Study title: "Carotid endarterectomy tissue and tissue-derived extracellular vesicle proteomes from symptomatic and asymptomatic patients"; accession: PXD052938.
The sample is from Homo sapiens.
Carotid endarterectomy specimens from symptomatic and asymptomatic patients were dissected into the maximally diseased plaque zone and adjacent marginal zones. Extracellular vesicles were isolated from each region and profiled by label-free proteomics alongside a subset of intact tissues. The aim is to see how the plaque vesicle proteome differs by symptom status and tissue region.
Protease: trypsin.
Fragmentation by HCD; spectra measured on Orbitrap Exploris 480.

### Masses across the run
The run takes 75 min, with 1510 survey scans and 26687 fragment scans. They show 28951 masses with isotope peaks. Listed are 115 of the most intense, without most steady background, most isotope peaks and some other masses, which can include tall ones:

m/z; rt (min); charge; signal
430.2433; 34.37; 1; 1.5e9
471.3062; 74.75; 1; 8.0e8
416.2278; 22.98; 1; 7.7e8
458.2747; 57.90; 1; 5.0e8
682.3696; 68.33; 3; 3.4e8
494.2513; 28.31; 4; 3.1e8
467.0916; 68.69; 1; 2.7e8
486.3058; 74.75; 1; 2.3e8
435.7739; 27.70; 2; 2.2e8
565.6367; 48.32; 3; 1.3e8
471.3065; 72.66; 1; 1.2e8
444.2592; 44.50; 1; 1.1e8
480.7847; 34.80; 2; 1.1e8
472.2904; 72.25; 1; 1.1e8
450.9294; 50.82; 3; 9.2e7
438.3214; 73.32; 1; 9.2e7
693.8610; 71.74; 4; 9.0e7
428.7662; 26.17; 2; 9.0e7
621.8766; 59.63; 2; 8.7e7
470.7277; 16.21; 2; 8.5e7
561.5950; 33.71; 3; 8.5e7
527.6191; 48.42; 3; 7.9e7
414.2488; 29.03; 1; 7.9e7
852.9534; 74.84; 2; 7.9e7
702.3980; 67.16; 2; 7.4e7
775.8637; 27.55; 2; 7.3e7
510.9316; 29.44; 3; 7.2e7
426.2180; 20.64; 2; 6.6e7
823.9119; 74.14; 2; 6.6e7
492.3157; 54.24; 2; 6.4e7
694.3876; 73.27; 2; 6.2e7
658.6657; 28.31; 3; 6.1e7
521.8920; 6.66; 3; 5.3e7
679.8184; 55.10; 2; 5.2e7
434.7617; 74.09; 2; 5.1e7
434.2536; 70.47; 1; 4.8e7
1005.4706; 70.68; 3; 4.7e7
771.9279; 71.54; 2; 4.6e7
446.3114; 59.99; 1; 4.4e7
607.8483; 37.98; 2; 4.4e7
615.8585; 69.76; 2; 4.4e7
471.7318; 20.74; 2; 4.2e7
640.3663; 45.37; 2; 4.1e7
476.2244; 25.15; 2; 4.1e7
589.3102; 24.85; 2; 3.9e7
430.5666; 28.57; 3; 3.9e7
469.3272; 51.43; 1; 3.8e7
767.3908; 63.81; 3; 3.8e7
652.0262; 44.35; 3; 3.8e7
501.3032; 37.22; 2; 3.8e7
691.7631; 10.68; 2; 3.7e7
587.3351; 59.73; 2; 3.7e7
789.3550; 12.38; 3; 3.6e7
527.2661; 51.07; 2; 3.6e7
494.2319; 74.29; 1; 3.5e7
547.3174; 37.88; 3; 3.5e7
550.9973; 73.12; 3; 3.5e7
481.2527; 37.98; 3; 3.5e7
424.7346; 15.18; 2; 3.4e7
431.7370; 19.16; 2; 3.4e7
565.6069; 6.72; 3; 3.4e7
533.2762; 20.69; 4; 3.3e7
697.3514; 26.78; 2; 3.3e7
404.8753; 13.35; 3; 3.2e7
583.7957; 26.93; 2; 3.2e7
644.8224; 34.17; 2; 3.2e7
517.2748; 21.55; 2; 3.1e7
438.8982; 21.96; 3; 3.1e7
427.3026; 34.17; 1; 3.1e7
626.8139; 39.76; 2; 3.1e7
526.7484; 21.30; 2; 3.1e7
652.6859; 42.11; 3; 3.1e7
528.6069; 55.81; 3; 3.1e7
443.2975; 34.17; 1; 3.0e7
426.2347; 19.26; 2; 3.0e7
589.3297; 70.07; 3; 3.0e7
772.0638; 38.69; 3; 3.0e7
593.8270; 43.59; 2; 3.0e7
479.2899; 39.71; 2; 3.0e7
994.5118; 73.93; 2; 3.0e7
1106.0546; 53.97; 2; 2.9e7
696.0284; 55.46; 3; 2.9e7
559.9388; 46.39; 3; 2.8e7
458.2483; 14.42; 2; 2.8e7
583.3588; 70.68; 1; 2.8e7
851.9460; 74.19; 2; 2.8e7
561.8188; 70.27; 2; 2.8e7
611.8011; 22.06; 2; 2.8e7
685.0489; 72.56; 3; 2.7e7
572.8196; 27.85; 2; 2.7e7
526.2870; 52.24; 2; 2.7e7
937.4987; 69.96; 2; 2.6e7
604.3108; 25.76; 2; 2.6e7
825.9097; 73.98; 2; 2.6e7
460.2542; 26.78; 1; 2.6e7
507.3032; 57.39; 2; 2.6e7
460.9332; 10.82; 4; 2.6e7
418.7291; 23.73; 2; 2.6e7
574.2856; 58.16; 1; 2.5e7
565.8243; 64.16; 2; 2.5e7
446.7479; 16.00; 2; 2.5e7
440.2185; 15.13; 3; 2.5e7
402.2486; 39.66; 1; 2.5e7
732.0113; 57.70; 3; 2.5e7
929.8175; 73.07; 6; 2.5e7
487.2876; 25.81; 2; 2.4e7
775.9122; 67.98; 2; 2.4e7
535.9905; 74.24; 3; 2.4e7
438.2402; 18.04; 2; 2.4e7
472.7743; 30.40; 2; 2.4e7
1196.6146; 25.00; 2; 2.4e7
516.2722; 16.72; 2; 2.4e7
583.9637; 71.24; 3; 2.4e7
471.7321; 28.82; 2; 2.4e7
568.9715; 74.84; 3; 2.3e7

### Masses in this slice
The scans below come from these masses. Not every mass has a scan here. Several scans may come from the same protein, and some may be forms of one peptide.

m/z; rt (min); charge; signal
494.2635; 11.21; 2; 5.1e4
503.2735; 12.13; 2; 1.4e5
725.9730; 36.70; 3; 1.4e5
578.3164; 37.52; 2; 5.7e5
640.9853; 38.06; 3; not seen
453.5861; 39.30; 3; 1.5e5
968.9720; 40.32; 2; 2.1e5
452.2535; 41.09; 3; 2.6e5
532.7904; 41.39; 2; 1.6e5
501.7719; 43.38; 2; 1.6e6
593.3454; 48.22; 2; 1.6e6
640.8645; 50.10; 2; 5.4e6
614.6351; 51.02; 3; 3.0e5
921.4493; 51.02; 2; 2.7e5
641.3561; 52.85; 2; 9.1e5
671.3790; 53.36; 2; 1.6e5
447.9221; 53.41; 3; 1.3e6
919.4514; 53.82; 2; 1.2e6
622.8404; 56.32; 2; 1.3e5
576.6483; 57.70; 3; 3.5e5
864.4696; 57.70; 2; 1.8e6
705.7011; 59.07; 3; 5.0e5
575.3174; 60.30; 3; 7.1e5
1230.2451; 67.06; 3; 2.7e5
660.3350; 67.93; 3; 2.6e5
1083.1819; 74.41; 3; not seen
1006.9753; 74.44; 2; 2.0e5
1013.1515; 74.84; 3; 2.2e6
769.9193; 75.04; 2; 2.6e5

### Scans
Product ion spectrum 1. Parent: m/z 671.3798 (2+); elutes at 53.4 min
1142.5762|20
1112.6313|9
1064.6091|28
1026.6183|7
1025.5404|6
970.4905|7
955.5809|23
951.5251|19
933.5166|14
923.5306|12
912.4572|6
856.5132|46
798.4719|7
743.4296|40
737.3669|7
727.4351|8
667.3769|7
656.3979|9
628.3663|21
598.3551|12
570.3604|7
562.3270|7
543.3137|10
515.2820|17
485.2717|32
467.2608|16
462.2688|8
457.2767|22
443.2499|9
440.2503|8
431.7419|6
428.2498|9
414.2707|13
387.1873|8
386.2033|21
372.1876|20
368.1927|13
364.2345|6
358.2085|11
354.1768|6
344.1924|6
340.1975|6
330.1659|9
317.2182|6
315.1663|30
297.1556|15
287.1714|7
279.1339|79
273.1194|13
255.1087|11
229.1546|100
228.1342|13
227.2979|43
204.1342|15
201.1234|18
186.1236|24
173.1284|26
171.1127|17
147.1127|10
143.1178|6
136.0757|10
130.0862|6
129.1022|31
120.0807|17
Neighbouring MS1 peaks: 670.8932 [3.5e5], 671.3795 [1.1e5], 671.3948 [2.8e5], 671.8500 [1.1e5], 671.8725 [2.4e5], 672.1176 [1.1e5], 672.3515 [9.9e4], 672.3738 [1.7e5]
Peak annotations:
- 147.1127: y(1) +K
- 204.1342: y(2) +G
- 317.2182: y(3) +L
- 923.5306: y(8)
- 462.2688: y(8)++
- 562.3270: y(10)++ +SL
- 912.4572: b(8)
- 1025.5404: b(9) +L
- 129.1022: y(1)-H2O
- 130.0862: y(1)-NH3
- 186.1236: y(2)-H2O
- 120.0807: imm. F
Suggested sequence: FASLHDLQLLGK (good)
From: Apolipoprotein B-100 (APOB, P04114)

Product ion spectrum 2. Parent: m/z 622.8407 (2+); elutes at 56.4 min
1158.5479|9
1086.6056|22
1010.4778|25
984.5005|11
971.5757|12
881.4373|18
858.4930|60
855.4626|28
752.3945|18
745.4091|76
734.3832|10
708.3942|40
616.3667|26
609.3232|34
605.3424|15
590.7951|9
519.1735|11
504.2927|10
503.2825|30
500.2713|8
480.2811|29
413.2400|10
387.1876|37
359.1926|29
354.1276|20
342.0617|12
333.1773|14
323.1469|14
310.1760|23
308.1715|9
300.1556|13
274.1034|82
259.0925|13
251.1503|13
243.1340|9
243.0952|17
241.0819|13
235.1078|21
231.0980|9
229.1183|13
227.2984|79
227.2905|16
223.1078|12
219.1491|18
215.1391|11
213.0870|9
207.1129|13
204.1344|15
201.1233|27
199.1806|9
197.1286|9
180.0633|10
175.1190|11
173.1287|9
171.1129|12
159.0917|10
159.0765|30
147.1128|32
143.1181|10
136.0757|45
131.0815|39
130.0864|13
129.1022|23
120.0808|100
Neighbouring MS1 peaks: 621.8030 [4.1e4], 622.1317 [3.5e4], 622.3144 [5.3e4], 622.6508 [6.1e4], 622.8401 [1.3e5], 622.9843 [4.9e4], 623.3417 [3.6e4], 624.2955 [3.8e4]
Peak annotations:
- 147.1128: y(1) +K
- 204.1344: y(2) +G
- 333.1773: y(3) +E
- 503.2825: y(5) +GL
- 616.3667: y(6) +I
- 745.4091: y(7) +E
- 858.4930: y(8) +I
- 971.5757: y(9) +L
- 1086.6056: y(10) +D
- 159.0765: b(2) +SA
- 274.1034: b(3) +D
- 387.1876: b(4) +L
- 500.2713: b(5) +I
- 129.1022: y(1)-H2O
- 130.0864: y(1)-NH3
- 131.0815: a(2)
- 359.1926: a(4)
- 300.1556: internal ADL
- 413.2400: internal ADLI
Suggested sequence: SADLIEIGLEGK (firm)
From: Apolipoprotein B-100 (APOB, P04114)

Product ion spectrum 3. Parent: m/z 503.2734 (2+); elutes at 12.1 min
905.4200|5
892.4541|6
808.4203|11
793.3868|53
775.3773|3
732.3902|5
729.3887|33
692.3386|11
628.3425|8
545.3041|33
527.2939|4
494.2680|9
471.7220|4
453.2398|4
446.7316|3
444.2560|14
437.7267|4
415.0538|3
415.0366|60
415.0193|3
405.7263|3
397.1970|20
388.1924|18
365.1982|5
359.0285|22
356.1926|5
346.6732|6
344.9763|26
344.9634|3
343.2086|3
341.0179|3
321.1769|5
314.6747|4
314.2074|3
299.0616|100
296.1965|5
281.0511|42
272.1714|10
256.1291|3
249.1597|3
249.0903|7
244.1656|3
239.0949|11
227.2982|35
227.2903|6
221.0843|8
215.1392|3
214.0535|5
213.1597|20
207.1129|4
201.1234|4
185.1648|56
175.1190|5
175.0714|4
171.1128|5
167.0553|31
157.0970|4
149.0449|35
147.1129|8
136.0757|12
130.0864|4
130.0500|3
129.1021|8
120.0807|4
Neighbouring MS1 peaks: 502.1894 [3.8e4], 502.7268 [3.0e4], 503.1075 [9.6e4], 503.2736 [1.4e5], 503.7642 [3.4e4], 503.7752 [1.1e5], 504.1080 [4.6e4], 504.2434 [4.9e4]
Peak annotations:
- 175.1190: y(1) +R
- 272.1714: y(2) +P
- 343.2086: y(3) +A
- 444.2560: y(4) +T
- 545.3041: y(5) +T
- 692.3386: y(6) +M(+15.99)
- 346.6732: y(6)++
- 793.3868: y(7) +T
- 397.1970: y(7)++
- 892.4541: y(8) +V
- 446.7316: y(8)++
- 213.1597: b(2) +LV
- 314.2074: b(3) +T
- 527.2939: y(5)-H2O
- 628.3425: y(6)-CH4SO
- 314.6747: y(6)-CH4SO++
- 729.3887: y(7)-CH4SO
- 775.3773: y(7)-H2O
- 365.1982: y(7)-CH4SO++
- 388.1924: y(7)-H2O++
- 437.7267: y(8)-H2O++
- 296.1965: b(3)-H2O
- 185.1648: a(2)
- 494.2680: prec-H2O++
Suggested sequence: LVTM(+15.99)TTAPR (firm)
From: Amine oxidase [copper-containing] 3 (AOC3, Q16853)

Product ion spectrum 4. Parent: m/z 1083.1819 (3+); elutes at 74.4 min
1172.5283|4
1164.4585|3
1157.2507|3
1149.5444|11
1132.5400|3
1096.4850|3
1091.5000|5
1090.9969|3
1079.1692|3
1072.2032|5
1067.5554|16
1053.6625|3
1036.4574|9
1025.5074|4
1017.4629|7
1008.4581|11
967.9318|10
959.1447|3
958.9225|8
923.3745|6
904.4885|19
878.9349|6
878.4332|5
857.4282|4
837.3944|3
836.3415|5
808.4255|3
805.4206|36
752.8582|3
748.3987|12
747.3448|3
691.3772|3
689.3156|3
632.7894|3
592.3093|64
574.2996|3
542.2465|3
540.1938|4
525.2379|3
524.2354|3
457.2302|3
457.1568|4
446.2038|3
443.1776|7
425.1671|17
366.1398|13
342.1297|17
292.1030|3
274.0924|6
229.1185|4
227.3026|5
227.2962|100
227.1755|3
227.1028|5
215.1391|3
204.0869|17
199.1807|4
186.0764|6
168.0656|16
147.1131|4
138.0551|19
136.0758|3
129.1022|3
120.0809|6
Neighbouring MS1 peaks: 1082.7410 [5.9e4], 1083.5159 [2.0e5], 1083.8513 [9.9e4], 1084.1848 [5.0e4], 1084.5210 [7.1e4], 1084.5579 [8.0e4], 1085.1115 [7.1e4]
Peak annotations:
- 147.1131: y(1) +K
- 592.3093: y(5)
- 691.3772: y(6) +V
- 748.3987: y(7) +G
- 805.4206: y(8) +G
- 904.4885: y(9) +V
- 1067.5554: y(10) +Y
- 878.4332: y(16)++
- 836.3415: b(8)
- 923.3745: b(9) +S
- 1036.4574: b(10) +L
- 1149.5444: b(11) +L
- 632.7894: b(12)++ +D
- 967.9318: b(18)++
- 1017.4629: b(19)++ +V
- 1090.9969: b(20)++ +F
- 1172.5283: b(21)++ +Y
- 129.1022: y(1)-H2O
- 574.2996: y(5)-H2O
- 958.9225: b(18)-H2O++
- 1008.4581: b(19)-H2O++
- 199.1807: internal LL-CO
- 227.1028: internal PE
- 227.1755: internal LL
- 229.1185: internal LD
- 342.1297: internal DPE
- 443.1776: internal PEDT
- 446.2038: internal PSNF
- 457.1568: internal DPED
- 457.2302: internal LDLD
- 542.2465: internal PEDTV
- 689.3156: internal PEDTVF
- 120.0809: imm. F
- 136.0758: imm. Y
- 878.9349: y(16)++ 13C
- 1091.5000: b(20)++ 13C
Suggested sequence: KGEFSGDDSLLDLDPEDTVFYVGGVPSNFK (firm)
From: Laminin subunit alpha-4 (LAMA4, Q16363)

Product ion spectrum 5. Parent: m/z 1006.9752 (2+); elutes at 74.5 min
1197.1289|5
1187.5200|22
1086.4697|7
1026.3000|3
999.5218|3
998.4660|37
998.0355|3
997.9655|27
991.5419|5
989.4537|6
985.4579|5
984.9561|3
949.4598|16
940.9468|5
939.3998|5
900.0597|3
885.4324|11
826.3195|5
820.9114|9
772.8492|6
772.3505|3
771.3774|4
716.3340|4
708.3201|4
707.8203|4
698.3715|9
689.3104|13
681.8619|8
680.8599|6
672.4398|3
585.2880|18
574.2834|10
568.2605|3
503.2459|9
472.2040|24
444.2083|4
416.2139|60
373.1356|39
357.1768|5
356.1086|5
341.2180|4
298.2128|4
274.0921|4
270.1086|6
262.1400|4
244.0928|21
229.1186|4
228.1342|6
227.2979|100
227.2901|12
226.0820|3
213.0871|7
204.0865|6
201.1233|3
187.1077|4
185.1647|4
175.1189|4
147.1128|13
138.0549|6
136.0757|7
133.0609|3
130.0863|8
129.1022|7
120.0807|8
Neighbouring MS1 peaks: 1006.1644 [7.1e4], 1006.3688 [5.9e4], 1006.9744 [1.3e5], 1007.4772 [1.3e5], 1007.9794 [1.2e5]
Peak annotations:
- 147.1128: y(1) +K
- 262.1400: y(2) +D
- 416.2139: y(4) +PG
- 503.2459: y(5) +S
- 574.2834: y(6) +A
- 689.3104: y(7) +D
- 826.3195: y(8) +D(+21.98)
- 939.3998: y(9) +L
- 1086.4697: y(10) +F
- 1187.5200: y(11) +T
- 771.3774: y(14)++ +LLQ
- 820.9114: y(15)++ +V
- 885.4324: y(16)++ +E
- 949.4598: y(17)++ +Q
- 244.0928: b(2) +DQ
- 373.1356: b(3) +E
- 472.2040: b(4) +V
- 585.2880: b(5) +L
- 698.3715: b(6) +L
- 129.1022: y(1)-H2O
- 130.0863: y(1)-NH3
- 940.9468: y(17)-NH3++
- 226.0820: b(2)-H2O
- 356.1086: b(3)-NH3
- 568.2605: b(5)-NH3
- 444.2083: a(4)
- 997.9655: prec-H2O++
- 998.4660: prec-NH3++
- 201.1233: internal EV-CO
- 229.1186: internal EV
- 270.1086: internal PGD
- 357.1768: internal QEV
- 120.0807: imm. F
Suggested sequence: DQEVLLQTFLDDASPGDK, carrying a sodium ion in place of a proton (+21.982 Da) at an undetermined site (good)
From: Apolipoprotein B-100 (APOB, P04114)

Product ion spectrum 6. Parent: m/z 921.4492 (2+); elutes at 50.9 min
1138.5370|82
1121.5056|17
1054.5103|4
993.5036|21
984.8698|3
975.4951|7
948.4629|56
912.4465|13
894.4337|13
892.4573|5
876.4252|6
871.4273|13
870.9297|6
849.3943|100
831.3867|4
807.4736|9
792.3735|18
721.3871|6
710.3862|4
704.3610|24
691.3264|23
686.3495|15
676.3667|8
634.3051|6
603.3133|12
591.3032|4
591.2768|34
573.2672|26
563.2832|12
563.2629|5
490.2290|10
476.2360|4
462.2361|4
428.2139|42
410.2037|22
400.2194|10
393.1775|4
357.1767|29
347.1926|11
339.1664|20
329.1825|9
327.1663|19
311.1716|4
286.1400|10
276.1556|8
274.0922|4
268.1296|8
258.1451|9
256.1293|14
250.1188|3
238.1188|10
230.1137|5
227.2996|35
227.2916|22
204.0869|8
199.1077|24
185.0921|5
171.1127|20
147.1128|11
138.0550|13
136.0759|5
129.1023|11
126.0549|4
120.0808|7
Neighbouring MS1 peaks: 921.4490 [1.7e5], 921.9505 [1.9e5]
Peak annotations:
- 147.1128: y(1) +K
- 276.1556: y(2) +E
- 347.1926: y(3) +A
- 476.2360: y(4) +E
- 563.2629: y(5) +S
- 634.3051: y(6) +A
- 691.3264: y(7) +G
- 792.3735: y(8) +T
- 849.3943: y(9) +G
- 948.4629: y(10) +V
- 1138.5370: y(11) +W(+3.99)
- 870.9297: y(17)++
- 199.1077: b(2) +TP
- 286.1400: b(3) +S
- 357.1767: b(4) +A
- 428.2139: b(5) +A
- 591.2768: b(6) +Y
- 704.3610: b(7) +L
- 894.4337: b(8) +W(+3.99)
- 993.5036: b(9) +V
- 129.1023: y(1)-H2O
- 329.1825: y(3)-H2O
- 831.3867: y(9)-H2O
- 1121.5056: y(11)-NH3
- 268.1296: b(3)-H2O
- 339.1664: b(4)-H2O
- 410.2037: b(5)-H2O
- 573.2672: b(6)-H2O
- 686.3495: b(7)-H2O
- 876.4252: b(8)-H2O
- 975.4951: b(9)-H2O
- 171.1127: a(2)
- 258.1451: a(3)
- 400.2194: a(5)
- 563.2832: a(6)
- 676.3667: a(7)
- 912.4465: prec-H2O++
- 185.0921: internal PS
- 230.1137: internal SAA
- 238.1188: internal PSA-H2O
- 256.1293: internal PSA
- 327.1663: internal PSAA
- 393.1775: internal SAAY
- 490.2290: internal PSAAY
- 603.3133: internal PSAAYL
- 136.0759: imm. Y
Suggested sequence: TPSAAYLW(+3.99)VGTGASEAEK (good)
From: Gelsolin (GSN, P06396)

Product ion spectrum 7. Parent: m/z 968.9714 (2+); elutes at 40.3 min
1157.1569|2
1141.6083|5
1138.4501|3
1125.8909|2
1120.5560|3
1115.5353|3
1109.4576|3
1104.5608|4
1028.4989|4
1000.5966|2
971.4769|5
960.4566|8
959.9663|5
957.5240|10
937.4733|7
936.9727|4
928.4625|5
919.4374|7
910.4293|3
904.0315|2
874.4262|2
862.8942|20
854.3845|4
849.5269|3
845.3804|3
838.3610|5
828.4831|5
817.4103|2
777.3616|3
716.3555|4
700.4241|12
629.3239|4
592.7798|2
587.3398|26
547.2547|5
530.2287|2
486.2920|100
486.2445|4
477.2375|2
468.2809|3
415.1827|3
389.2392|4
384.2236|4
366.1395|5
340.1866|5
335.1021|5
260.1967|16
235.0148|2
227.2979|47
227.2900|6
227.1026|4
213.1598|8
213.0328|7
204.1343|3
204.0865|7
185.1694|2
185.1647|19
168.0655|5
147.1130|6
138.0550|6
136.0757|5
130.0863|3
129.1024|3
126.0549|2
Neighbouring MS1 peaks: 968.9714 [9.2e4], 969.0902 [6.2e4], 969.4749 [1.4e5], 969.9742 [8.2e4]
Peak annotations:
- 147.1130: y(1) +K
- 260.1967: y(2) +L
- 389.2392: y(3) +E
- 486.2920: y(4) +P
- 587.3398: y(5) +T
- 700.4241: y(6) +L
- 828.4831: y(7) +Q
- 957.5240: y(8) +E
- 1104.5608: y(9) +M(+15.99)
- 777.3616: y(13)++
- 862.8942: y(15)++ +GN
- 919.4374: y(16)++ +I
- 213.1598: b(2) +VI
- 384.2236: b(4) +GN
- 547.2547: b(5) +M(+31.99)
- 1109.4576: b(10)
- 129.1024: y(1)-H2O
- 130.0863: y(1)-NH3
- 468.2809: y(4)-H2O
- 1141.6083: y(10)-CH4SO
- 854.3845: y(15)-NH3++
- 910.4293: y(16)-H2O++
- 530.2287: b(5)-NH3
- 185.1647: a(2)
- 936.9727: prec-CH4SO++
- 959.9663: prec-H2O++
- 960.4566: prec-NH3++
- 227.1026: internal PE
- 335.1021: internal GNM(+31.99)
- 340.1866: internal PEL
- 937.4733: prec-CH4SO++ 13C
Suggested sequence: VIGNM(+31.99)GQTM(+15.99)EQLTPELK (good)
From: Apolipoprotein B-100 (APOB, P04114)

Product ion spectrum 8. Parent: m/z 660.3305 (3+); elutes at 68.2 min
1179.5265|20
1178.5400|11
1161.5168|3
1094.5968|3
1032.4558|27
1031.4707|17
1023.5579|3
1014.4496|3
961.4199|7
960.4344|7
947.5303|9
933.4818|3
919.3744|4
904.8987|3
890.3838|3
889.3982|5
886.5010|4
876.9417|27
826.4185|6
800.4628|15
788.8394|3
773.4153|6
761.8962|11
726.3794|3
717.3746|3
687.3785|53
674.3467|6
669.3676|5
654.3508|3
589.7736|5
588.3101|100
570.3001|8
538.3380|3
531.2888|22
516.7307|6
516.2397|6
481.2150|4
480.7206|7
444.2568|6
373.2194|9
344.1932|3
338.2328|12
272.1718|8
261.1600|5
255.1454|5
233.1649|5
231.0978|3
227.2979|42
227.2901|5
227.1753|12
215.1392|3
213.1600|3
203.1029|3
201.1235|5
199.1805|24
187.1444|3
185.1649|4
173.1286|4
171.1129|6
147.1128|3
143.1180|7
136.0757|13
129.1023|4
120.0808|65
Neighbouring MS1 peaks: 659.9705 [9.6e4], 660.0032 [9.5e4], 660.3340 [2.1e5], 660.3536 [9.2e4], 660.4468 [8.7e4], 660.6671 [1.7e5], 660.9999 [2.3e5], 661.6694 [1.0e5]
Peak annotations:
- 272.1718: y(2) +PR
- 373.2194: y(3) +T
- 444.2568: y(4) +A
- 531.2888: y(5) +S
- 588.3101: y(6) +G
- 687.3785: y(7) +V
- 344.1932: y(7)++
- 800.4628: y(8) +L
- 947.5303: y(9) +F
- 674.3467: y(13)++
- 227.1753: b(2) +LL
- 890.3838: b(7)
- 961.4199: b(8) +A
- 1032.4558: b(9) +A
- 1179.5265: b(10) +F
- 255.1454: y(2)-NH3
- 570.3001: y(6)-H2O
- 669.3676: y(7)-H2O
- 1014.4496: b(9)-H2O
- 1161.5168: b(10)-H2O
- 199.1805: a(2)
- 185.1649: internal LV-CO
- 213.1600: internal LV
- 233.1649: internal FL-CO
- 261.1600: internal FL
- 120.0808: imm. F
Suggested sequence: LLEM(+15.99)EEQ(+0.98)AAFLVGSATPR (good)
From: Amine oxidase [copper-containing] 3 (AOC3, Q16853)

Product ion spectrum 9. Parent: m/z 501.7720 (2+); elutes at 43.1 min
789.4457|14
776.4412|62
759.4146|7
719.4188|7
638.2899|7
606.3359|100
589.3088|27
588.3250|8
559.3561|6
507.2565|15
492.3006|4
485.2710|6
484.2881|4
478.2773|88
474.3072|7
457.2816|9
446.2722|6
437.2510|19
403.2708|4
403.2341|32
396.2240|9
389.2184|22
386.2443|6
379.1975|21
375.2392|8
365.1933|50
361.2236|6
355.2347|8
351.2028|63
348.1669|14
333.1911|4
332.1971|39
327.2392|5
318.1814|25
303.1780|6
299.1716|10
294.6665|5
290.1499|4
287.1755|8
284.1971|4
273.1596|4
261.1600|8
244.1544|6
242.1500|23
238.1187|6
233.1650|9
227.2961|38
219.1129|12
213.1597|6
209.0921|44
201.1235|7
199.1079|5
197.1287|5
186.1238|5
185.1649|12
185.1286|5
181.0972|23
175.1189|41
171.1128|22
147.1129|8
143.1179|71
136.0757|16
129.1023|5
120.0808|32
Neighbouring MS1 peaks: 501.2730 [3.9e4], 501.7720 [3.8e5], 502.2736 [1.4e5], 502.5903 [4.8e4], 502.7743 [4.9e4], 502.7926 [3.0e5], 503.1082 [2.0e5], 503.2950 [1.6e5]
Peak annotations:
- 175.1189: y(1) +R
- 365.1933: y(2) +W(+3.99)
- 478.2773: y(3) +I
- 606.3359: y(4) +Q
- 719.4188: y(5) +L
- 776.4412: y(6) +G
- 437.2510: y(7)++ +P
- 348.1669: y(2)-NH3
- 588.3250: y(4)-H2O
- 589.3088: y(4)-NH3
- 759.4146: y(6)-NH3
- 209.0921: b(2)-H2O
- 379.1975: b(4)-H2O
- 507.2565: b(5)-H2O
- 199.1079: a(2)
- 143.1179: internal GL-CO
- 171.1128: internal GL
- 242.1500: internal LQ
- 299.1716: internal GLQ
- 355.2347: internal LQI
- 396.2240: internal PGLQ
Suggested sequence: EPGLQIW(+3.99)R (good)
From: Gelsolin (GSN, P06396)

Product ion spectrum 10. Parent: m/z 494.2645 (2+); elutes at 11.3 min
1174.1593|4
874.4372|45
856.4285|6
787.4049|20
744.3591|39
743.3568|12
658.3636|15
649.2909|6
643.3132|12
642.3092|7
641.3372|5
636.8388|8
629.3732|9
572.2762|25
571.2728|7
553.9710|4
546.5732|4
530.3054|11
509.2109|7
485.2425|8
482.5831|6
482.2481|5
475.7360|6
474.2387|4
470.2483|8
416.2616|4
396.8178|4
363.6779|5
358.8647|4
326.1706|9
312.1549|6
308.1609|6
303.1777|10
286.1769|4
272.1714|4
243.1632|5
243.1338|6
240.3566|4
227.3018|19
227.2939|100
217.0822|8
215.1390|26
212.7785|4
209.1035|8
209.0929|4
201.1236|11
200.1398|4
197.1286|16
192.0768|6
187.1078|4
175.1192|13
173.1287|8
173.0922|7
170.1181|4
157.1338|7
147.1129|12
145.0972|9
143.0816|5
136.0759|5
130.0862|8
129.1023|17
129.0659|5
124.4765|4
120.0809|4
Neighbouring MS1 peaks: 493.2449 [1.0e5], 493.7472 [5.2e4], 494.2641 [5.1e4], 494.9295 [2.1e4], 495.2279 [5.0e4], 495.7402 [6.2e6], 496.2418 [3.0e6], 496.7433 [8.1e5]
Peak annotations:
- 175.1192: y(1) +R
- 303.1777: y(2) +Q
- 416.2616: y(3) +I
- 530.3054: y(4) +N
- 658.3636: y(5) +Q
- 787.4049: y(6) +E
- 874.4372: y(7) +S
- 201.1236: b(2) +IS
- 641.3372: y(5)-NH3
- 856.4285: y(7)-H2O
- 312.1549: b(3)-H2O
- 173.1287: a(2)
Suggested sequence: ISEQNIQR (firm)
From: Apolipoprotein B-100 (APOB, P04114)

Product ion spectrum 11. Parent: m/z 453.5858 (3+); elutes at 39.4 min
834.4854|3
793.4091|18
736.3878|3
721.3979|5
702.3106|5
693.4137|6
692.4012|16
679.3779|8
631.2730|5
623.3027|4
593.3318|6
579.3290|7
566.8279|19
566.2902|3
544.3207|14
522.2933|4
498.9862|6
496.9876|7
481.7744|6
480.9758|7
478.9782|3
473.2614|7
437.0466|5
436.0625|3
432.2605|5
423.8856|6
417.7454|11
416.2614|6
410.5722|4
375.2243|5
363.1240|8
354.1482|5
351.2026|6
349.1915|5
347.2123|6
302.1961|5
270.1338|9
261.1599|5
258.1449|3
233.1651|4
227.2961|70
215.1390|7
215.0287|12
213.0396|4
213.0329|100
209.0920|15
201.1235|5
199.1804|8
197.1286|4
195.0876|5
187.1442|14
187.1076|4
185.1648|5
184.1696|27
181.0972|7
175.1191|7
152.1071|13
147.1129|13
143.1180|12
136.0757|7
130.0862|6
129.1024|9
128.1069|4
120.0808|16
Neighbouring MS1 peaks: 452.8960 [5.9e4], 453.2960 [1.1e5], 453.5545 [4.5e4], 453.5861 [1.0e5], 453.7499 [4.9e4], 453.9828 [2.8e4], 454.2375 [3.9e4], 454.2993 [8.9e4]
Peak annotations:
- 147.1129: y(1) +K
- 375.2243: y(3) +VE
- 721.3979: y(5) +W(+3.99)R
- 834.4854: y(6) +I
- 417.7454: y(6)++
- 481.7744: y(7)++ +Q
- 566.8279: y(9)++ +GL
- 410.5722: y(10)+++ +P
- 129.1024: y(1)-H2O
- 130.0862: y(1)-NH3
- 258.1449: y(2)-H2O
- 473.2614: y(7)-NH3++
- 209.0920: b(2)-H2O
Suggested sequence: EPGLQIW(+3.99)RVEK (tentative)
From: Gelsolin (GSN, P06396), if the peptide is right

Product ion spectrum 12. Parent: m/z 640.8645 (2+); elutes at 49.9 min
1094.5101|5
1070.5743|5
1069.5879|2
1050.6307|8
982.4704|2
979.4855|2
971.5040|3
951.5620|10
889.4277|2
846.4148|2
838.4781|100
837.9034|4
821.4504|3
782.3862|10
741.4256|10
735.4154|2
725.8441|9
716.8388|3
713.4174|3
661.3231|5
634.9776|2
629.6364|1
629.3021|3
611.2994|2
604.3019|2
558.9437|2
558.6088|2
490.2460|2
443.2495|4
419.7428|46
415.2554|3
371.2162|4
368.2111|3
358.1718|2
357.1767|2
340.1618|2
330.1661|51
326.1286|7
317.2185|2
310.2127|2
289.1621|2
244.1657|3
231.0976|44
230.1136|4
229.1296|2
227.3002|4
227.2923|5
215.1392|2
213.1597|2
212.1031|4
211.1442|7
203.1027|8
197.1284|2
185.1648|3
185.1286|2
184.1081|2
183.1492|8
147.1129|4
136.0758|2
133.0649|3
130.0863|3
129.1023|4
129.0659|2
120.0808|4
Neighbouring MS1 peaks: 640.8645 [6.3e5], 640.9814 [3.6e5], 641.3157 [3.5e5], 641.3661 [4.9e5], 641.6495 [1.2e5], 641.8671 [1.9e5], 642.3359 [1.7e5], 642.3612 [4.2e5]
Peak annotations:
- 289.1621: y(2) +NR
- 741.4256: y(6)
- 371.2162: y(6)++
- 838.4781: y(7) +P
- 419.7428: y(7)++
- 951.5620: y(8) +I
- 1050.6307: y(9) +V
- 231.0976: b(2) +TE
- 330.1661: b(3) +V
- 443.2495: b(4) +I
- 821.4504: y(7)-NH3
- 203.1027: a(2)
- 415.2554: a(4)
- 183.1492: internal IP-CO
- 185.1648: internal VI-CO
- 211.1442: internal IP
- 213.1597: internal VI
- 310.2127: internal VIP
- 357.1767: internal IEN
Suggested sequence: TEVIPPLIENR (firm)
From: Apolipoprotein B-100 (APOB, P04114)
Likely interfering peptide: AGTQIENIDEDFRDGLK (3+), giving b(2) 129.0659, y(1) 147.1129, b(3) 230.1136, y(3) 317.2185, b(4) 358.1718, y(6) 735.4154, y(8) 979.4855, y(9) 1094.5101

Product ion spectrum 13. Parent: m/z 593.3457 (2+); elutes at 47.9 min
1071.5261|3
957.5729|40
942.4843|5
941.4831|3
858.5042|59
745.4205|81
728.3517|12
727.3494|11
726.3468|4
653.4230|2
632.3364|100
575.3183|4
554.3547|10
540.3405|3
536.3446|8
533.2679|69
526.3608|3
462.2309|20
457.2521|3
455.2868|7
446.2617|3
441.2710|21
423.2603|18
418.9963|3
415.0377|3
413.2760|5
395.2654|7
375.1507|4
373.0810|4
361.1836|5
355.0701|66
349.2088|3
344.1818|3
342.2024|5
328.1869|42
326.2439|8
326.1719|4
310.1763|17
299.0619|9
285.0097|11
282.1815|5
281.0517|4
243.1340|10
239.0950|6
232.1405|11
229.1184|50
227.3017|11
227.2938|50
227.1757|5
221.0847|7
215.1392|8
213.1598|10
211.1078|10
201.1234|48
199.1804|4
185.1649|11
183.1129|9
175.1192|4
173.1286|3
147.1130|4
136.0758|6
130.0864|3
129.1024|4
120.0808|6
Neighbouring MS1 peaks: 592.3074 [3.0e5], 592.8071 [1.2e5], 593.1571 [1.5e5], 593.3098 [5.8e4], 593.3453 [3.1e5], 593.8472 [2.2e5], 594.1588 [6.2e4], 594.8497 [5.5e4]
Peak annotations:
- 175.1192: y(1) +R
- 232.1405: y(2) +G
- 361.1836: y(3) +E
- 462.2309: y(4) +T
- 533.2679: y(5) +A
- 632.3364: y(6) +V
- 745.4205: y(7) +L
- 858.5042: y(8) +L
- 957.5729: y(9) +V
- 229.1184: b(2) +EV
- 328.1869: b(3) +V
- 441.2710: b(4) +L
- 554.3547: b(5) +L
- 653.4230: b(6) +V
- 211.1078: b(2)-H2O
- 310.1763: b(3)-H2O
- 423.2603: b(4)-H2O
- 536.3446: b(5)-H2O
- 201.1234: a(2)
- 413.2760: a(4)
- 526.3608: a(5)
- 185.1649: internal VL-CO
- 199.1804: internal LL-CO
- 213.1598: internal VL
- 227.1757: internal LL
- 326.2439: internal VLL
Suggested sequence: EVVLLVATEGR (firm)
From: Aggrecan core protein (ACAN, P16112)

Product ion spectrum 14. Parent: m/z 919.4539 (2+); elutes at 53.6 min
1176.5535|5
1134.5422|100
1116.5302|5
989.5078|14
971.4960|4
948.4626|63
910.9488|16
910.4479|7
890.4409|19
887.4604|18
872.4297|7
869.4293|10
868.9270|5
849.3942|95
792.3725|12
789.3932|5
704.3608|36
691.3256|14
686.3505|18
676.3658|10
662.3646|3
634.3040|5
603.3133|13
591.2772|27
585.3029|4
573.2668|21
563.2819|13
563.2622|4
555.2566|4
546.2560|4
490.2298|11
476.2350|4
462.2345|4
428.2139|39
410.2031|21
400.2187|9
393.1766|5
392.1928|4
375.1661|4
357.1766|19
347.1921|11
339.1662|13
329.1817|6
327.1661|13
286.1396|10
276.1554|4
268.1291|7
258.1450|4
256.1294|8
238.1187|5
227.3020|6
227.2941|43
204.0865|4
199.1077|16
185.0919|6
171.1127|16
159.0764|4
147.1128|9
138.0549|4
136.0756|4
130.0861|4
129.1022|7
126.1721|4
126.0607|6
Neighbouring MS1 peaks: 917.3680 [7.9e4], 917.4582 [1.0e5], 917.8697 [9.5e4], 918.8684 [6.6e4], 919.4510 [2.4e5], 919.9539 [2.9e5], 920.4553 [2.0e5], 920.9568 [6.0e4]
Relative to scan 6, this peptide measures about 3.99 Da lighter. Recurring here: that scan's y(3), y(4), y(5), y(6), y(7), y(8), y(9) and y(10). Moved by the same mass, divided by the ion's charge: scan 6's b(8) to 890.4409, b(9) to 989.5078, y(11) to 1134.5422, y(17)++ to 868.9270.
Peak annotations:
- 147.1128: y(1) +K
- 276.1554: y(2) +E
- 347.1921: y(3) +A
- 476.2350: y(4) +E
- 563.2622: y(5) +S
- 634.3040: y(6) +A
- 691.3256: y(7) +G
- 792.3725: y(8) +T
- 849.3942: y(9) +G
- 948.4626: y(10) +V
- 1134.5422: y(11) +W
- 868.9270: y(17)++
- 199.1077: b(2) +TP
- 286.1396: b(3) +S
- 357.1766: b(4) +A
- 428.2139: b(5) +A
- 591.2772: b(6) +Y
- 704.3608: b(7) +L
- 890.4409: b(8) +W
- 989.5078: b(9) +V
- 129.1022: y(1)-H2O
- 130.0861: y(1)-NH3
- 329.1817: y(3)-H2O
- 1116.5302: y(11)-H2O
- 268.1291: b(3)-H2O
- 339.1662: b(4)-H2O
- 410.2031: b(5)-H2O
- 573.2668: b(6)-H2O
- 686.3505: b(7)-H2O
- 872.4297: b(8)-H2O
- 971.4960: b(9)-H2O
- 171.1127: a(2)
- 258.1450: a(3)
- 400.2187: a(5)
- 563.2819: a(6)
- 676.3658: a(7)
- 910.4479: prec-H2O++
- 159.0764: internal SA
- 185.0919: internal PS
- 238.1187: internal PSA-H2O
- 256.1294: internal PSA
- 327.1661: internal PSAA
- 393.1766: internal SAAY
- 490.2298: internal PSAAY
- 603.3133: internal PSAAYL
- 136.0756: imm. Y
Suggested sequence: TPSAAYLWVGTGASEAEK (firm)
From: Gelsolin (GSN, P06396)

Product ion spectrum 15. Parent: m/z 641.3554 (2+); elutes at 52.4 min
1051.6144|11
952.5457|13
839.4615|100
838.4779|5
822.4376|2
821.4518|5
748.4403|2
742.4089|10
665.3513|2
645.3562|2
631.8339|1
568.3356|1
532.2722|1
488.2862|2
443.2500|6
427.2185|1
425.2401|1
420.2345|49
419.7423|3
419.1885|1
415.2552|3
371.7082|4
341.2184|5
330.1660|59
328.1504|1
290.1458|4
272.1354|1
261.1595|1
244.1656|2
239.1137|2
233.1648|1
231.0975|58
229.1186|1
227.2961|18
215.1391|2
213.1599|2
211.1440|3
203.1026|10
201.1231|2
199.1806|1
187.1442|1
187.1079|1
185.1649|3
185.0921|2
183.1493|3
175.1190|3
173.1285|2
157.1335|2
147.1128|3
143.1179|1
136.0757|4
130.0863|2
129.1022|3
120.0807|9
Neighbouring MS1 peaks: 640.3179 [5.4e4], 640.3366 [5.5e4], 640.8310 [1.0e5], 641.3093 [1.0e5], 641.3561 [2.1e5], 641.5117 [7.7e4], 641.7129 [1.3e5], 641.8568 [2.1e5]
Against scan 12, the neutral mass is about 0.98 Da heavier. The peaks in common include that scan's b(2), b(3) and b(4). Shifted by that mass, divided by the ion's charge: scan 12's y(2) to 290.1458, y(6) to 742.4089, y(6)++ to 371.7082, y(7) to 839.4615, y(7)++ to 420.2345.
Peak annotations:
- 175.1190: y(1) +R
- 290.1458: y(2) +N(+0.98)
- 419.1885: y(3) +E
- 532.2722: y(4) +I
- 645.3562: y(5) +L
- 742.4089: y(6) +P
- 371.7082: y(6)++
- 839.4615: y(7) +P
- 420.2345: y(7)++
- 952.5457: y(8) +I
- 1051.6144: y(9) +V
- 231.0975: b(2) +TE
- 330.1660: b(3) +V
- 443.2500: b(4) +I
- 272.1354: y(2)-H2O
- 821.4518: y(7)-H2O
- 822.4376: y(7)-NH3
- 425.2401: b(4)-H2O
- 203.1026: a(2)
- 415.2552: a(4)
- 183.1493: internal IP-CO
- 185.1649: internal VI-CO
- 201.1231: internal EV-CO
- 211.1440: internal IP
- 213.1599: internal VI
- 229.1186: internal EV
- 665.3513: internal PPLIEN(+0.98)
Suggested sequence: TEVIPPLIEN(+0.98)R (firm)
From: Apolipoprotein B-100 (APOB, P04114)

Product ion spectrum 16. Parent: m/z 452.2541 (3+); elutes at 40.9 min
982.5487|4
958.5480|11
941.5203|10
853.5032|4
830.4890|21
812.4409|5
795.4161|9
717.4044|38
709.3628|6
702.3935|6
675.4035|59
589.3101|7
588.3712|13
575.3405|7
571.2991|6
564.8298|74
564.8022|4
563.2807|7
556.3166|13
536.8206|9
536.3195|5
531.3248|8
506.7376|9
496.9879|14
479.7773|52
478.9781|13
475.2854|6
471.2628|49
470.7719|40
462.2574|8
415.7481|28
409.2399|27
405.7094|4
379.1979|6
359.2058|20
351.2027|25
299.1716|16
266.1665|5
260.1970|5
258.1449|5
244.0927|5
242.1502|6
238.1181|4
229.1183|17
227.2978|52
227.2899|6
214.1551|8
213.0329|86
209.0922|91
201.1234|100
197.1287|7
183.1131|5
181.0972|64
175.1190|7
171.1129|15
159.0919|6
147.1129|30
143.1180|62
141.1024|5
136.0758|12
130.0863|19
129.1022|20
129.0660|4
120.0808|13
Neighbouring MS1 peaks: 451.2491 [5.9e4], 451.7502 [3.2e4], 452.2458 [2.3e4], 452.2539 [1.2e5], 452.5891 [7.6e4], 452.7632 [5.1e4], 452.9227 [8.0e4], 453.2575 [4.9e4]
Relative to scan 9, the neutral mass is about 352.21 Da heavier. Moved by the same mass: scan 9's y(2) to 717.4044 (y(5) here), y(3) to 830.4890 (y(6) here), y(4) to 958.5480 (y(7) here).
Peak annotations:
- 147.1129: y(1) +K
- 531.3248: y(4) +RVE
- 266.1665: y(4)++
- 717.4044: y(5) +W
- 359.2058: y(5)++
- 830.4890: y(6) +I
- 415.7481: y(6)++
- 958.5480: y(7) +Q
- 479.7773: y(7)++
- 536.3195: y(8)++ +L
- 564.8298: y(9)++ +G
- 409.2399: y(10)+++ +P
- 129.1022: y(1)-H2O
- 130.0863: y(1)-NH3
- 258.1449: y(2)-H2O
- 941.5203: y(7)-NH3
- 470.7719: y(7)-H2O++
- 471.2628: y(7)-NH3++
- 556.3166: y(9)-NH3++
- 209.0922: b(2)-H2O
- 379.1979: b(4)-H2O
- 143.1180: internal GL-CO
- 171.1129: internal GL
- 201.1234: internal VE-CO
- 214.1551: internal LQ-CO
- 229.1183: internal VE
- 242.1502: internal LQ
- 299.1716: internal GLQ
- 571.2991: internal WRVE
- 159.0919: imm. W
Suggested sequence: EPGLQIWRVEK (firm)
From: Gelsolin (GSN, P06396)

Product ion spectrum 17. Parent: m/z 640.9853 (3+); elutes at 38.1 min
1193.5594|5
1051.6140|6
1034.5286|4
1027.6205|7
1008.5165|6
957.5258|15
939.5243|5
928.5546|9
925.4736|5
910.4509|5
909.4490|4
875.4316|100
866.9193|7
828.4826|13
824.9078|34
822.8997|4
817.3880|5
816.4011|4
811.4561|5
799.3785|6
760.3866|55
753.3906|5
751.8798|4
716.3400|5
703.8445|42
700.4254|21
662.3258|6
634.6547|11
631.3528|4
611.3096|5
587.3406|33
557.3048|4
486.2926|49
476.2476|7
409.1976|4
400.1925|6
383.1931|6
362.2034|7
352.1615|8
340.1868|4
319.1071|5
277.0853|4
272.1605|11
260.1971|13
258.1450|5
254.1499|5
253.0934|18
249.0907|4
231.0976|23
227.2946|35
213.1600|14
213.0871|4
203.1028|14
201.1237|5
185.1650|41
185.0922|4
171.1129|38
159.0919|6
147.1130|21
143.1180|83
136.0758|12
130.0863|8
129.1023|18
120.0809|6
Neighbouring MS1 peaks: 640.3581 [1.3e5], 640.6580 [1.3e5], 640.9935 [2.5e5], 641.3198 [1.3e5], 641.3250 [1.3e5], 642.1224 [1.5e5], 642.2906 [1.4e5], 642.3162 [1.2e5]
Against scan 7, this peptide measures about 15.99 Da lighter. Recurring here: scan 7's b(2), y(1), y(2), y(4), y(5), y(6), y(7) and y(8).
Peak annotations:
- 147.1130: y(1) +K
- 260.1971: y(2) +L
- 486.2926: y(4) +PE
- 587.3406: y(5) +T
- 700.4254: y(6) +L
- 828.4826: y(7) +Q
- 957.5258: y(8) +E
- 213.1600: b(2) +VI
- 716.3400: b(7)
- 817.3880: b(8) +T
- 129.1023: y(1)-H2O
- 130.0863: y(1)-NH3
- 811.4561: y(7)-NH3
- 939.5243: y(8)-H2O
- 753.3906: b(8)-CH4SO
- 799.3785: b(8)-H2O
- 185.1650: a(2)
- 319.1071: internal GNM(+15.99)
- 340.1868: internal PEL
Suggested sequence: VIGNM(+15.99)GQTM(+15.99)EQLTPELK (firm)
From: Apolipoprotein B-100 (APOB, P04114)

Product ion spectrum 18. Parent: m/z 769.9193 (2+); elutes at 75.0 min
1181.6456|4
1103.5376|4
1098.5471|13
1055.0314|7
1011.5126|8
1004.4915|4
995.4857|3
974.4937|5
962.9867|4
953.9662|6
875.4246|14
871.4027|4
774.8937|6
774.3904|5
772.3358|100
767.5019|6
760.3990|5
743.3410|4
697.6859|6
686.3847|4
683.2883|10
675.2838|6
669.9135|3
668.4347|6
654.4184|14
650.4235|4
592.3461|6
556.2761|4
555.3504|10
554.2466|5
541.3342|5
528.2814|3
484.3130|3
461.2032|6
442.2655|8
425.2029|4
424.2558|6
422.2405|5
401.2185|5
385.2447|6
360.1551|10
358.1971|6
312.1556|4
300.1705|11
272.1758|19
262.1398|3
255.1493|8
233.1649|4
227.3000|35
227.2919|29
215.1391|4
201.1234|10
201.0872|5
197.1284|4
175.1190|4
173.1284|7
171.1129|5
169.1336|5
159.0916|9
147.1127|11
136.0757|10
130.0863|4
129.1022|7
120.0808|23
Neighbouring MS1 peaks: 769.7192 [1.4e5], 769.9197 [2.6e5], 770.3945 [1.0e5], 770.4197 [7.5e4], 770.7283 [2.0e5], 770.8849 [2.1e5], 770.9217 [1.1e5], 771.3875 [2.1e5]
Peak annotations:
- 675.2838: y(6)
- 772.3358: y(7) +P
- 871.4027: y(8) +V
- 171.1129: b(2) +GI
- 442.2655: b(5) +ISA
- 555.3504: b(6) +L
- 668.4347: b(7) +L
- 767.5019: b(8) +V
- 201.0872: y(2)-H2O
- 424.2558: b(5)-H2O
- 650.4235: b(7)-H2O
- 385.2447: internal IISA
- 425.2029: internal PPET
- 554.2466: internal PPETE
- 683.2883: internal PPETEE
Suggested sequence: GIISALLVPPETEEA (good)
From: Apolipoprotein B-100 (APOB, P04114)

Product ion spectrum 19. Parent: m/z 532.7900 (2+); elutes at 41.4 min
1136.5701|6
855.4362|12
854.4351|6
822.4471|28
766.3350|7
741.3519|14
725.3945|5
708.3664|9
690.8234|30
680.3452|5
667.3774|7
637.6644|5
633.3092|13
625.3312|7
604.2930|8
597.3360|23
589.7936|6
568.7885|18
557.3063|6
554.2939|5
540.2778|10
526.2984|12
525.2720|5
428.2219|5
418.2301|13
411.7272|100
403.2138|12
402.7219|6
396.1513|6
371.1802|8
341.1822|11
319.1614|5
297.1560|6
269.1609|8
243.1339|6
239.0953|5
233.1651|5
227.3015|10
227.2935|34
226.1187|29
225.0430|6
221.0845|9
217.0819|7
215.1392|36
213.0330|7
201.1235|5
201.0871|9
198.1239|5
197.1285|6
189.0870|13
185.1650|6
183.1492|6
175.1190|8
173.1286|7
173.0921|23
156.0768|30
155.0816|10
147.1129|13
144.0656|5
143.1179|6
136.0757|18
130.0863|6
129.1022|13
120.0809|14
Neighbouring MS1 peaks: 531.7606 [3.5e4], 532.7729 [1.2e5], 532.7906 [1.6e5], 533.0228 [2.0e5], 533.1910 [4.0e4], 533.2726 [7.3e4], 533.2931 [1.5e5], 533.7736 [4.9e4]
Peak annotations:
- 156.0768: y(1) +H
- 269.1609: y(2) +L
- 526.2984: y(5) +SGL
- 597.3360: y(6) +A
- 725.3945: y(7) +Q
- 822.4471: y(8) +P
- 411.7272: y(8)++
- 243.1339: b(2) +EL
- 708.3664: y(7)-NH3
- 402.7219: y(8)-H2O++
- 403.2138: y(8)-NH3++
- 215.1392: a(2)
- 297.1560: internal PQA
- 554.2939: internal PQASGL
Suggested sequence: ELPQASGLLH (firm)
From: Amine oxidase [copper-containing] 3 (AOC3, Q16853)

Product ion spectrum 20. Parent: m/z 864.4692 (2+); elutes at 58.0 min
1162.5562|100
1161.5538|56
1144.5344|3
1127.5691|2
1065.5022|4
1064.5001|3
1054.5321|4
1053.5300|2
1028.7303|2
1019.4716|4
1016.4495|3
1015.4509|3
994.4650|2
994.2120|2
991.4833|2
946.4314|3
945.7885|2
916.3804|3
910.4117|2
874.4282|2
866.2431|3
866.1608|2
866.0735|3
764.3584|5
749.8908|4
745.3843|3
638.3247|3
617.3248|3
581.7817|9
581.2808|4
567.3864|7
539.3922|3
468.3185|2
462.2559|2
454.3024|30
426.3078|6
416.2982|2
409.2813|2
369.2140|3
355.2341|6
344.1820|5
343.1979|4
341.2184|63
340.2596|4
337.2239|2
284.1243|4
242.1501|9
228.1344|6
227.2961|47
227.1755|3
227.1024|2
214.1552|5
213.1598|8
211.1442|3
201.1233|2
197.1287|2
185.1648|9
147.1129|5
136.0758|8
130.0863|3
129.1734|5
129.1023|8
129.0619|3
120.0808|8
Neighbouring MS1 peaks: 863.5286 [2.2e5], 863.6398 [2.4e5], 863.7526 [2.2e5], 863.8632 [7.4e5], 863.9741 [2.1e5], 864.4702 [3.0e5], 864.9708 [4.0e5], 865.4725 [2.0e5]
Peak annotations:
- 147.1129: y(1) +K
- 617.3248: y(5)
- 745.3843: y(6) +Q
- 874.4282: y(7) +E
- 1064.5001: y(8) +W(+3.99)
- 1161.5538: y(9) +P
- 581.2808: y(9)++
- 213.1598: b(2) +IV
- 341.2184: b(3) +Q
- 454.3024: b(4) +I
- 567.3864: b(5) +L
- 129.1023: y(1)-H2O
- 130.0863: y(1)-NH3
- 1144.5344: y(9)-NH3
- 185.1648: a(2)
- 426.3078: a(4)
- 539.3922: a(5)
- 355.2341: internal QIL
Suggested sequence: IVQILPW(+3.99)EQNEQVK (good)
From: Apolipoprotein B-100 (APOB, P04114)

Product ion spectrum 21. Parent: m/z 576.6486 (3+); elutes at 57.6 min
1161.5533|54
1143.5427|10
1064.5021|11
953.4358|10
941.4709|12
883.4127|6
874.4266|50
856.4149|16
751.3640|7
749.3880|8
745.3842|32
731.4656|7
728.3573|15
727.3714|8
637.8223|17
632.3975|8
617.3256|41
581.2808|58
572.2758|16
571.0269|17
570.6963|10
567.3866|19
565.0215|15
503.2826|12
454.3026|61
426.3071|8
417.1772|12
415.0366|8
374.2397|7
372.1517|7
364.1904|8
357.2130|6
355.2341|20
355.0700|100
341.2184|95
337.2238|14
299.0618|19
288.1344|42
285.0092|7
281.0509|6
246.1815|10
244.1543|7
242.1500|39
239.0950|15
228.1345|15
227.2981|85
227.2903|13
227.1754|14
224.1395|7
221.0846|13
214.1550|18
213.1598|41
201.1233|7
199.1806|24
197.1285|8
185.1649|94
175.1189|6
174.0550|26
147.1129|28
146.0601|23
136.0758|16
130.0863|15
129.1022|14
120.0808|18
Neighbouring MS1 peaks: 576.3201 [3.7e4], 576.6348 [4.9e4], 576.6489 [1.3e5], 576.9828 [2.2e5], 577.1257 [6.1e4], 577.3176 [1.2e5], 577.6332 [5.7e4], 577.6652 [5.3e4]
Same neutral mass as scan 20, in a different charge state and at about the same time. Recurring here: that scan's b(5), y(1), y(5), y(6), y(7), y(8), y(9) and y(9)++.
Peak annotations:
- 147.1129: y(1) +K
- 246.1815: y(2) +V
- 374.2397: y(3) +Q
- 503.2826: y(4) +E
- 617.3256: y(5) +N
- 745.3842: y(6) +Q
- 874.4266: y(7) +E
- 1064.5021: y(8) +W(+3.99)
- 1161.5533: y(9) +P
- 581.2808: y(9)++
- 637.8223: y(10)++ +L
- 213.1598: b(2) +IV
- 341.2184: b(3) +Q
- 454.3026: b(4) +I
- 567.3866: b(5) +L
- 129.1022: y(1)-H2O
- 130.0863: y(1)-NH3
- 357.2130: y(3)-NH3
- 727.3714: y(6)-H2O
- 728.3573: y(6)-NH3
- 364.1904: y(6)-H2O++
- 856.4149: y(7)-H2O
- 1143.5427: y(9)-H2O
- 572.2758: y(9)-H2O++
- 749.3880: y(12)-H2O++
- 185.1649: a(2)
- 426.3071: a(4)
- 199.1806: internal IL-CO
- 214.1550: internal QI-CO
- 227.1754: internal IL
- 228.1345: internal VQ
- 242.1500: internal QI
- 288.1344: internal PW(+3.99)
- 355.2341: internal QIL
- 372.1517: internal EQN
- 417.1772: internal PW(+3.99)E
Suggested sequence: IVQILPW(+3.99)EQNEQVK (good)
From: Apolipoprotein B-100 (APOB, P04114)

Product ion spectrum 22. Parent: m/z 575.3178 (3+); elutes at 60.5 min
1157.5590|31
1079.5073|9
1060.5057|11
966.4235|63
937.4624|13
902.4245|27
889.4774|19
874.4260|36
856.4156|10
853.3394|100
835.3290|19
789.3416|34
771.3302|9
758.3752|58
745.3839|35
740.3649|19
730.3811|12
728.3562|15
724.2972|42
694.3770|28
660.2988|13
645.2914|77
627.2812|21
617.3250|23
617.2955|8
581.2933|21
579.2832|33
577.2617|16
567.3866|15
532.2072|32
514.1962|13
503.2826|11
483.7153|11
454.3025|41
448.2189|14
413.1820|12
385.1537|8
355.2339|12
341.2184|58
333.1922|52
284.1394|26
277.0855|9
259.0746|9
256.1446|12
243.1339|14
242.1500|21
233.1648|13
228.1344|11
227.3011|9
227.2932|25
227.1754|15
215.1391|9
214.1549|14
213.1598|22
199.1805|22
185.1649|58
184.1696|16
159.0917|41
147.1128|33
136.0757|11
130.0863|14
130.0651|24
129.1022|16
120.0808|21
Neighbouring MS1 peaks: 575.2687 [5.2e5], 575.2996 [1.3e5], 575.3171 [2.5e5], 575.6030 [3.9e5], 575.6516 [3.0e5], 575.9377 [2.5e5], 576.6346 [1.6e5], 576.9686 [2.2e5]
Compared with scan 20, the neutral mass is about 3.99 Da lighter. Shared peaks include that scan's b(2), b(3), b(4), b(5), y(1), y(5), y(6) and y(7). Moved by the same mass, divided by the ion's charge: scan 20's y(8) to 1060.5057, y(9) to 1157.5590, y(9)++ to 579.2832.
Peak annotations:
- 147.1128: y(1) +K
- 503.2826: y(4) +EQV
- 617.3250: y(5) +N
- 745.3839: y(6) +Q
- 874.4260: y(7) +E
- 1060.5057: y(8) +W
- 1157.5590: y(9) +P
- 579.2832: y(9)++
- 213.1598: b(2) +IV
- 341.2184: b(3) +Q
- 454.3025: b(4) +I
- 567.3866: b(5) +L
- 129.1022: y(1)-H2O
- 130.0863: y(1)-NH3
- 728.3562: y(6)-NH3
- 856.4156: y(7)-H2O
- 185.1649: a(2)
- 355.2339: internal QIL
- 413.1820: internal PWE
- 159.0917: imm. W
Suggested sequence: IVQILPWEQNEQVK (firm)
From: Apolipoprotein B-100 (APOB, P04114)
Likely interfering peptide: M(+15.99)GPTELLIEM(+15.99)EDWK (3+), giving y(2) 333.1922, y(3) 448.2189, b(5) 532.2072, y(4) 577.2617, b(6) 645.2914, y(5) 724.2972, b(7) 758.3752, y(6) 853.3394, y(7) 966.4235, y(8) 1079.5073

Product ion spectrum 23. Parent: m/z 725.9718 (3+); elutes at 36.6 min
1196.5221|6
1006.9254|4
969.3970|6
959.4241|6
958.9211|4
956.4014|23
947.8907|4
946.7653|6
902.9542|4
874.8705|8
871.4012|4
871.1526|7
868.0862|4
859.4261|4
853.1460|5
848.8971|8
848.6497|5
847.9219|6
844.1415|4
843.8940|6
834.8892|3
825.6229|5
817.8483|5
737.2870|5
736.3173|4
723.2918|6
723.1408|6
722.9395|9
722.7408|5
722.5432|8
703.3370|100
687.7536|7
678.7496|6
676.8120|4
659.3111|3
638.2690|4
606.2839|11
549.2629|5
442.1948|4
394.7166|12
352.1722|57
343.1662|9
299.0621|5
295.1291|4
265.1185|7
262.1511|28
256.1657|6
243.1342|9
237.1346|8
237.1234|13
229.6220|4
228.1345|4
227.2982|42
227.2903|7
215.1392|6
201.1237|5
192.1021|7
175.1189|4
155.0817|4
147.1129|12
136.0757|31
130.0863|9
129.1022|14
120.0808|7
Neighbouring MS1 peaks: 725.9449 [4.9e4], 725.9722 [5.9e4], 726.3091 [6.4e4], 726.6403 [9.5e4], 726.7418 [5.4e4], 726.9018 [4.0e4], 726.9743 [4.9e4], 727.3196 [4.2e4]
Peak annotations:
- 175.1189: y(1) +R
- 262.1511: y(2) +S
- 549.2629: y(5) +TAD
- 606.2839: y(6) +G
- 703.3370: y(7) +P
- 352.1722: y(7)++
- 859.4261: y(9) +GV
- 736.3173: y(15)++
- 817.8483: y(16)++ +Y
- 874.8705: y(17)++ +N
- 956.4014: y(18)++ +Y
- 1006.9254: y(19)++ +T
- 265.1185: b(2) +YT
- 295.1291: y(6)-NH3++
- 343.1662: y(7)-H2O++
- 947.8907: y(18)-NH3++
- 237.1234: a(2)
- 155.0817: internal PG
- 442.1948: internal PGTAD
- 136.0757: imm. Y
Suggested sequence: YTYNYEAESSSGVPGTADSR plus a sodium ion in place of a proton (+21.982 Da), site not determined (good)
From: Apolipoprotein B-100 (APOB, P04114)

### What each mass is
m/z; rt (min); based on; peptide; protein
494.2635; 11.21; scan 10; ISEQNIQR; APOB
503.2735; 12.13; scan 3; LVTM(+15.99)TTAPR; AOC3
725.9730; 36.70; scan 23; YTYNYEAESSSGVPGTADSR with a sodium ion in place of a proton (+21.982 Da); the site is not settled; APOB
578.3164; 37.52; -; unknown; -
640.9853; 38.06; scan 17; VIGNM(+15.99)GQTM(+15.99)EQLTPELK; APOB
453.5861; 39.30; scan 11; EPGLQIW(+3.99)RVEK (only a guess); GSN, if the peptide is right
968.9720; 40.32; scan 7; VIGNM(+31.99)GQTM(+15.99)EQLTPELK; APOB
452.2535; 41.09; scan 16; EPGLQIWRVEK; GSN
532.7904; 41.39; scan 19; ELPQASGLLH; AOC3
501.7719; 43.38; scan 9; EPGLQIW(+3.99)R; GSN
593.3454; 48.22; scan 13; EVVLLVATEGR; ACAN
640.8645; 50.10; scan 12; TEVIPPLIENR; APOB
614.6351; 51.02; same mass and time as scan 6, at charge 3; TPSAAYLW(+3.99)VGTGASEAEK; GSN
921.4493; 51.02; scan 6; TPSAAYLW(+3.99)VGTGASEAEK; GSN
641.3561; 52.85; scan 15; TEVIPPLIEN(+0.98)R; APOB
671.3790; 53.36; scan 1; FASLHDLQLLGK; APOB
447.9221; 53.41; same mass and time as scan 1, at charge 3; FASLHDLQLLGK; APOB
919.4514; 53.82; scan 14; TPSAAYLWVGTGASEAEK; GSN
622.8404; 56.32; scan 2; SADLIEIGLEGK; APOB
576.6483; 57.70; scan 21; IVQILPW(+3.99)EQNEQVK; APOB
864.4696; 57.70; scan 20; IVQILPW(+3.99)EQNEQVK; APOB
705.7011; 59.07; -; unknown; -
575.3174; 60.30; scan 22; IVQILPWEQNEQVK; APOB
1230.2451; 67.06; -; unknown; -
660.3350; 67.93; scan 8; LLEM(+15.99)EEQ(+0.98)AAFLVGSATPR; AOC3
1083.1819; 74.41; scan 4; KGEFSGDDSLLDLDPEDTVFYVGGVPSNFK; LAMA4
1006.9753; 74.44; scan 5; DQEVLLQTFLDDASPGDK with a sodium ion in place of a proton (+21.982 Da); the site is not settled; APOB
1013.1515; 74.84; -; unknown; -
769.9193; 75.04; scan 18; GIISALLVPPETEEA; APOB

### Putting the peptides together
- Scans 1, 2, 5, 7, 10, 12, 15, 17, 18, 20, 21, 22 and 23: 9 peptides of Apolipoprotein B-100 (APOB, P04114). These scans cover residues 52-71, 159-173, 337-344, 491-507, 540-557, 577-590, 684-695, 786-797 and 950-960 of its 4563 residues.
- Scans 3, 8 and 19: 3 peptides of Amine oxidase [copper-containing] 3 (AOC3, Q16853). These scans cover residues 187-196, 208-216 and 568-585 of its 763 residues.
- Scans 6, 9, 14 and 16: 3 peptides of Gelsolin (GSN, P06396). These scans cover residues 65-75 and 598-615 of its 782 residues. Scan 11 may belong here too.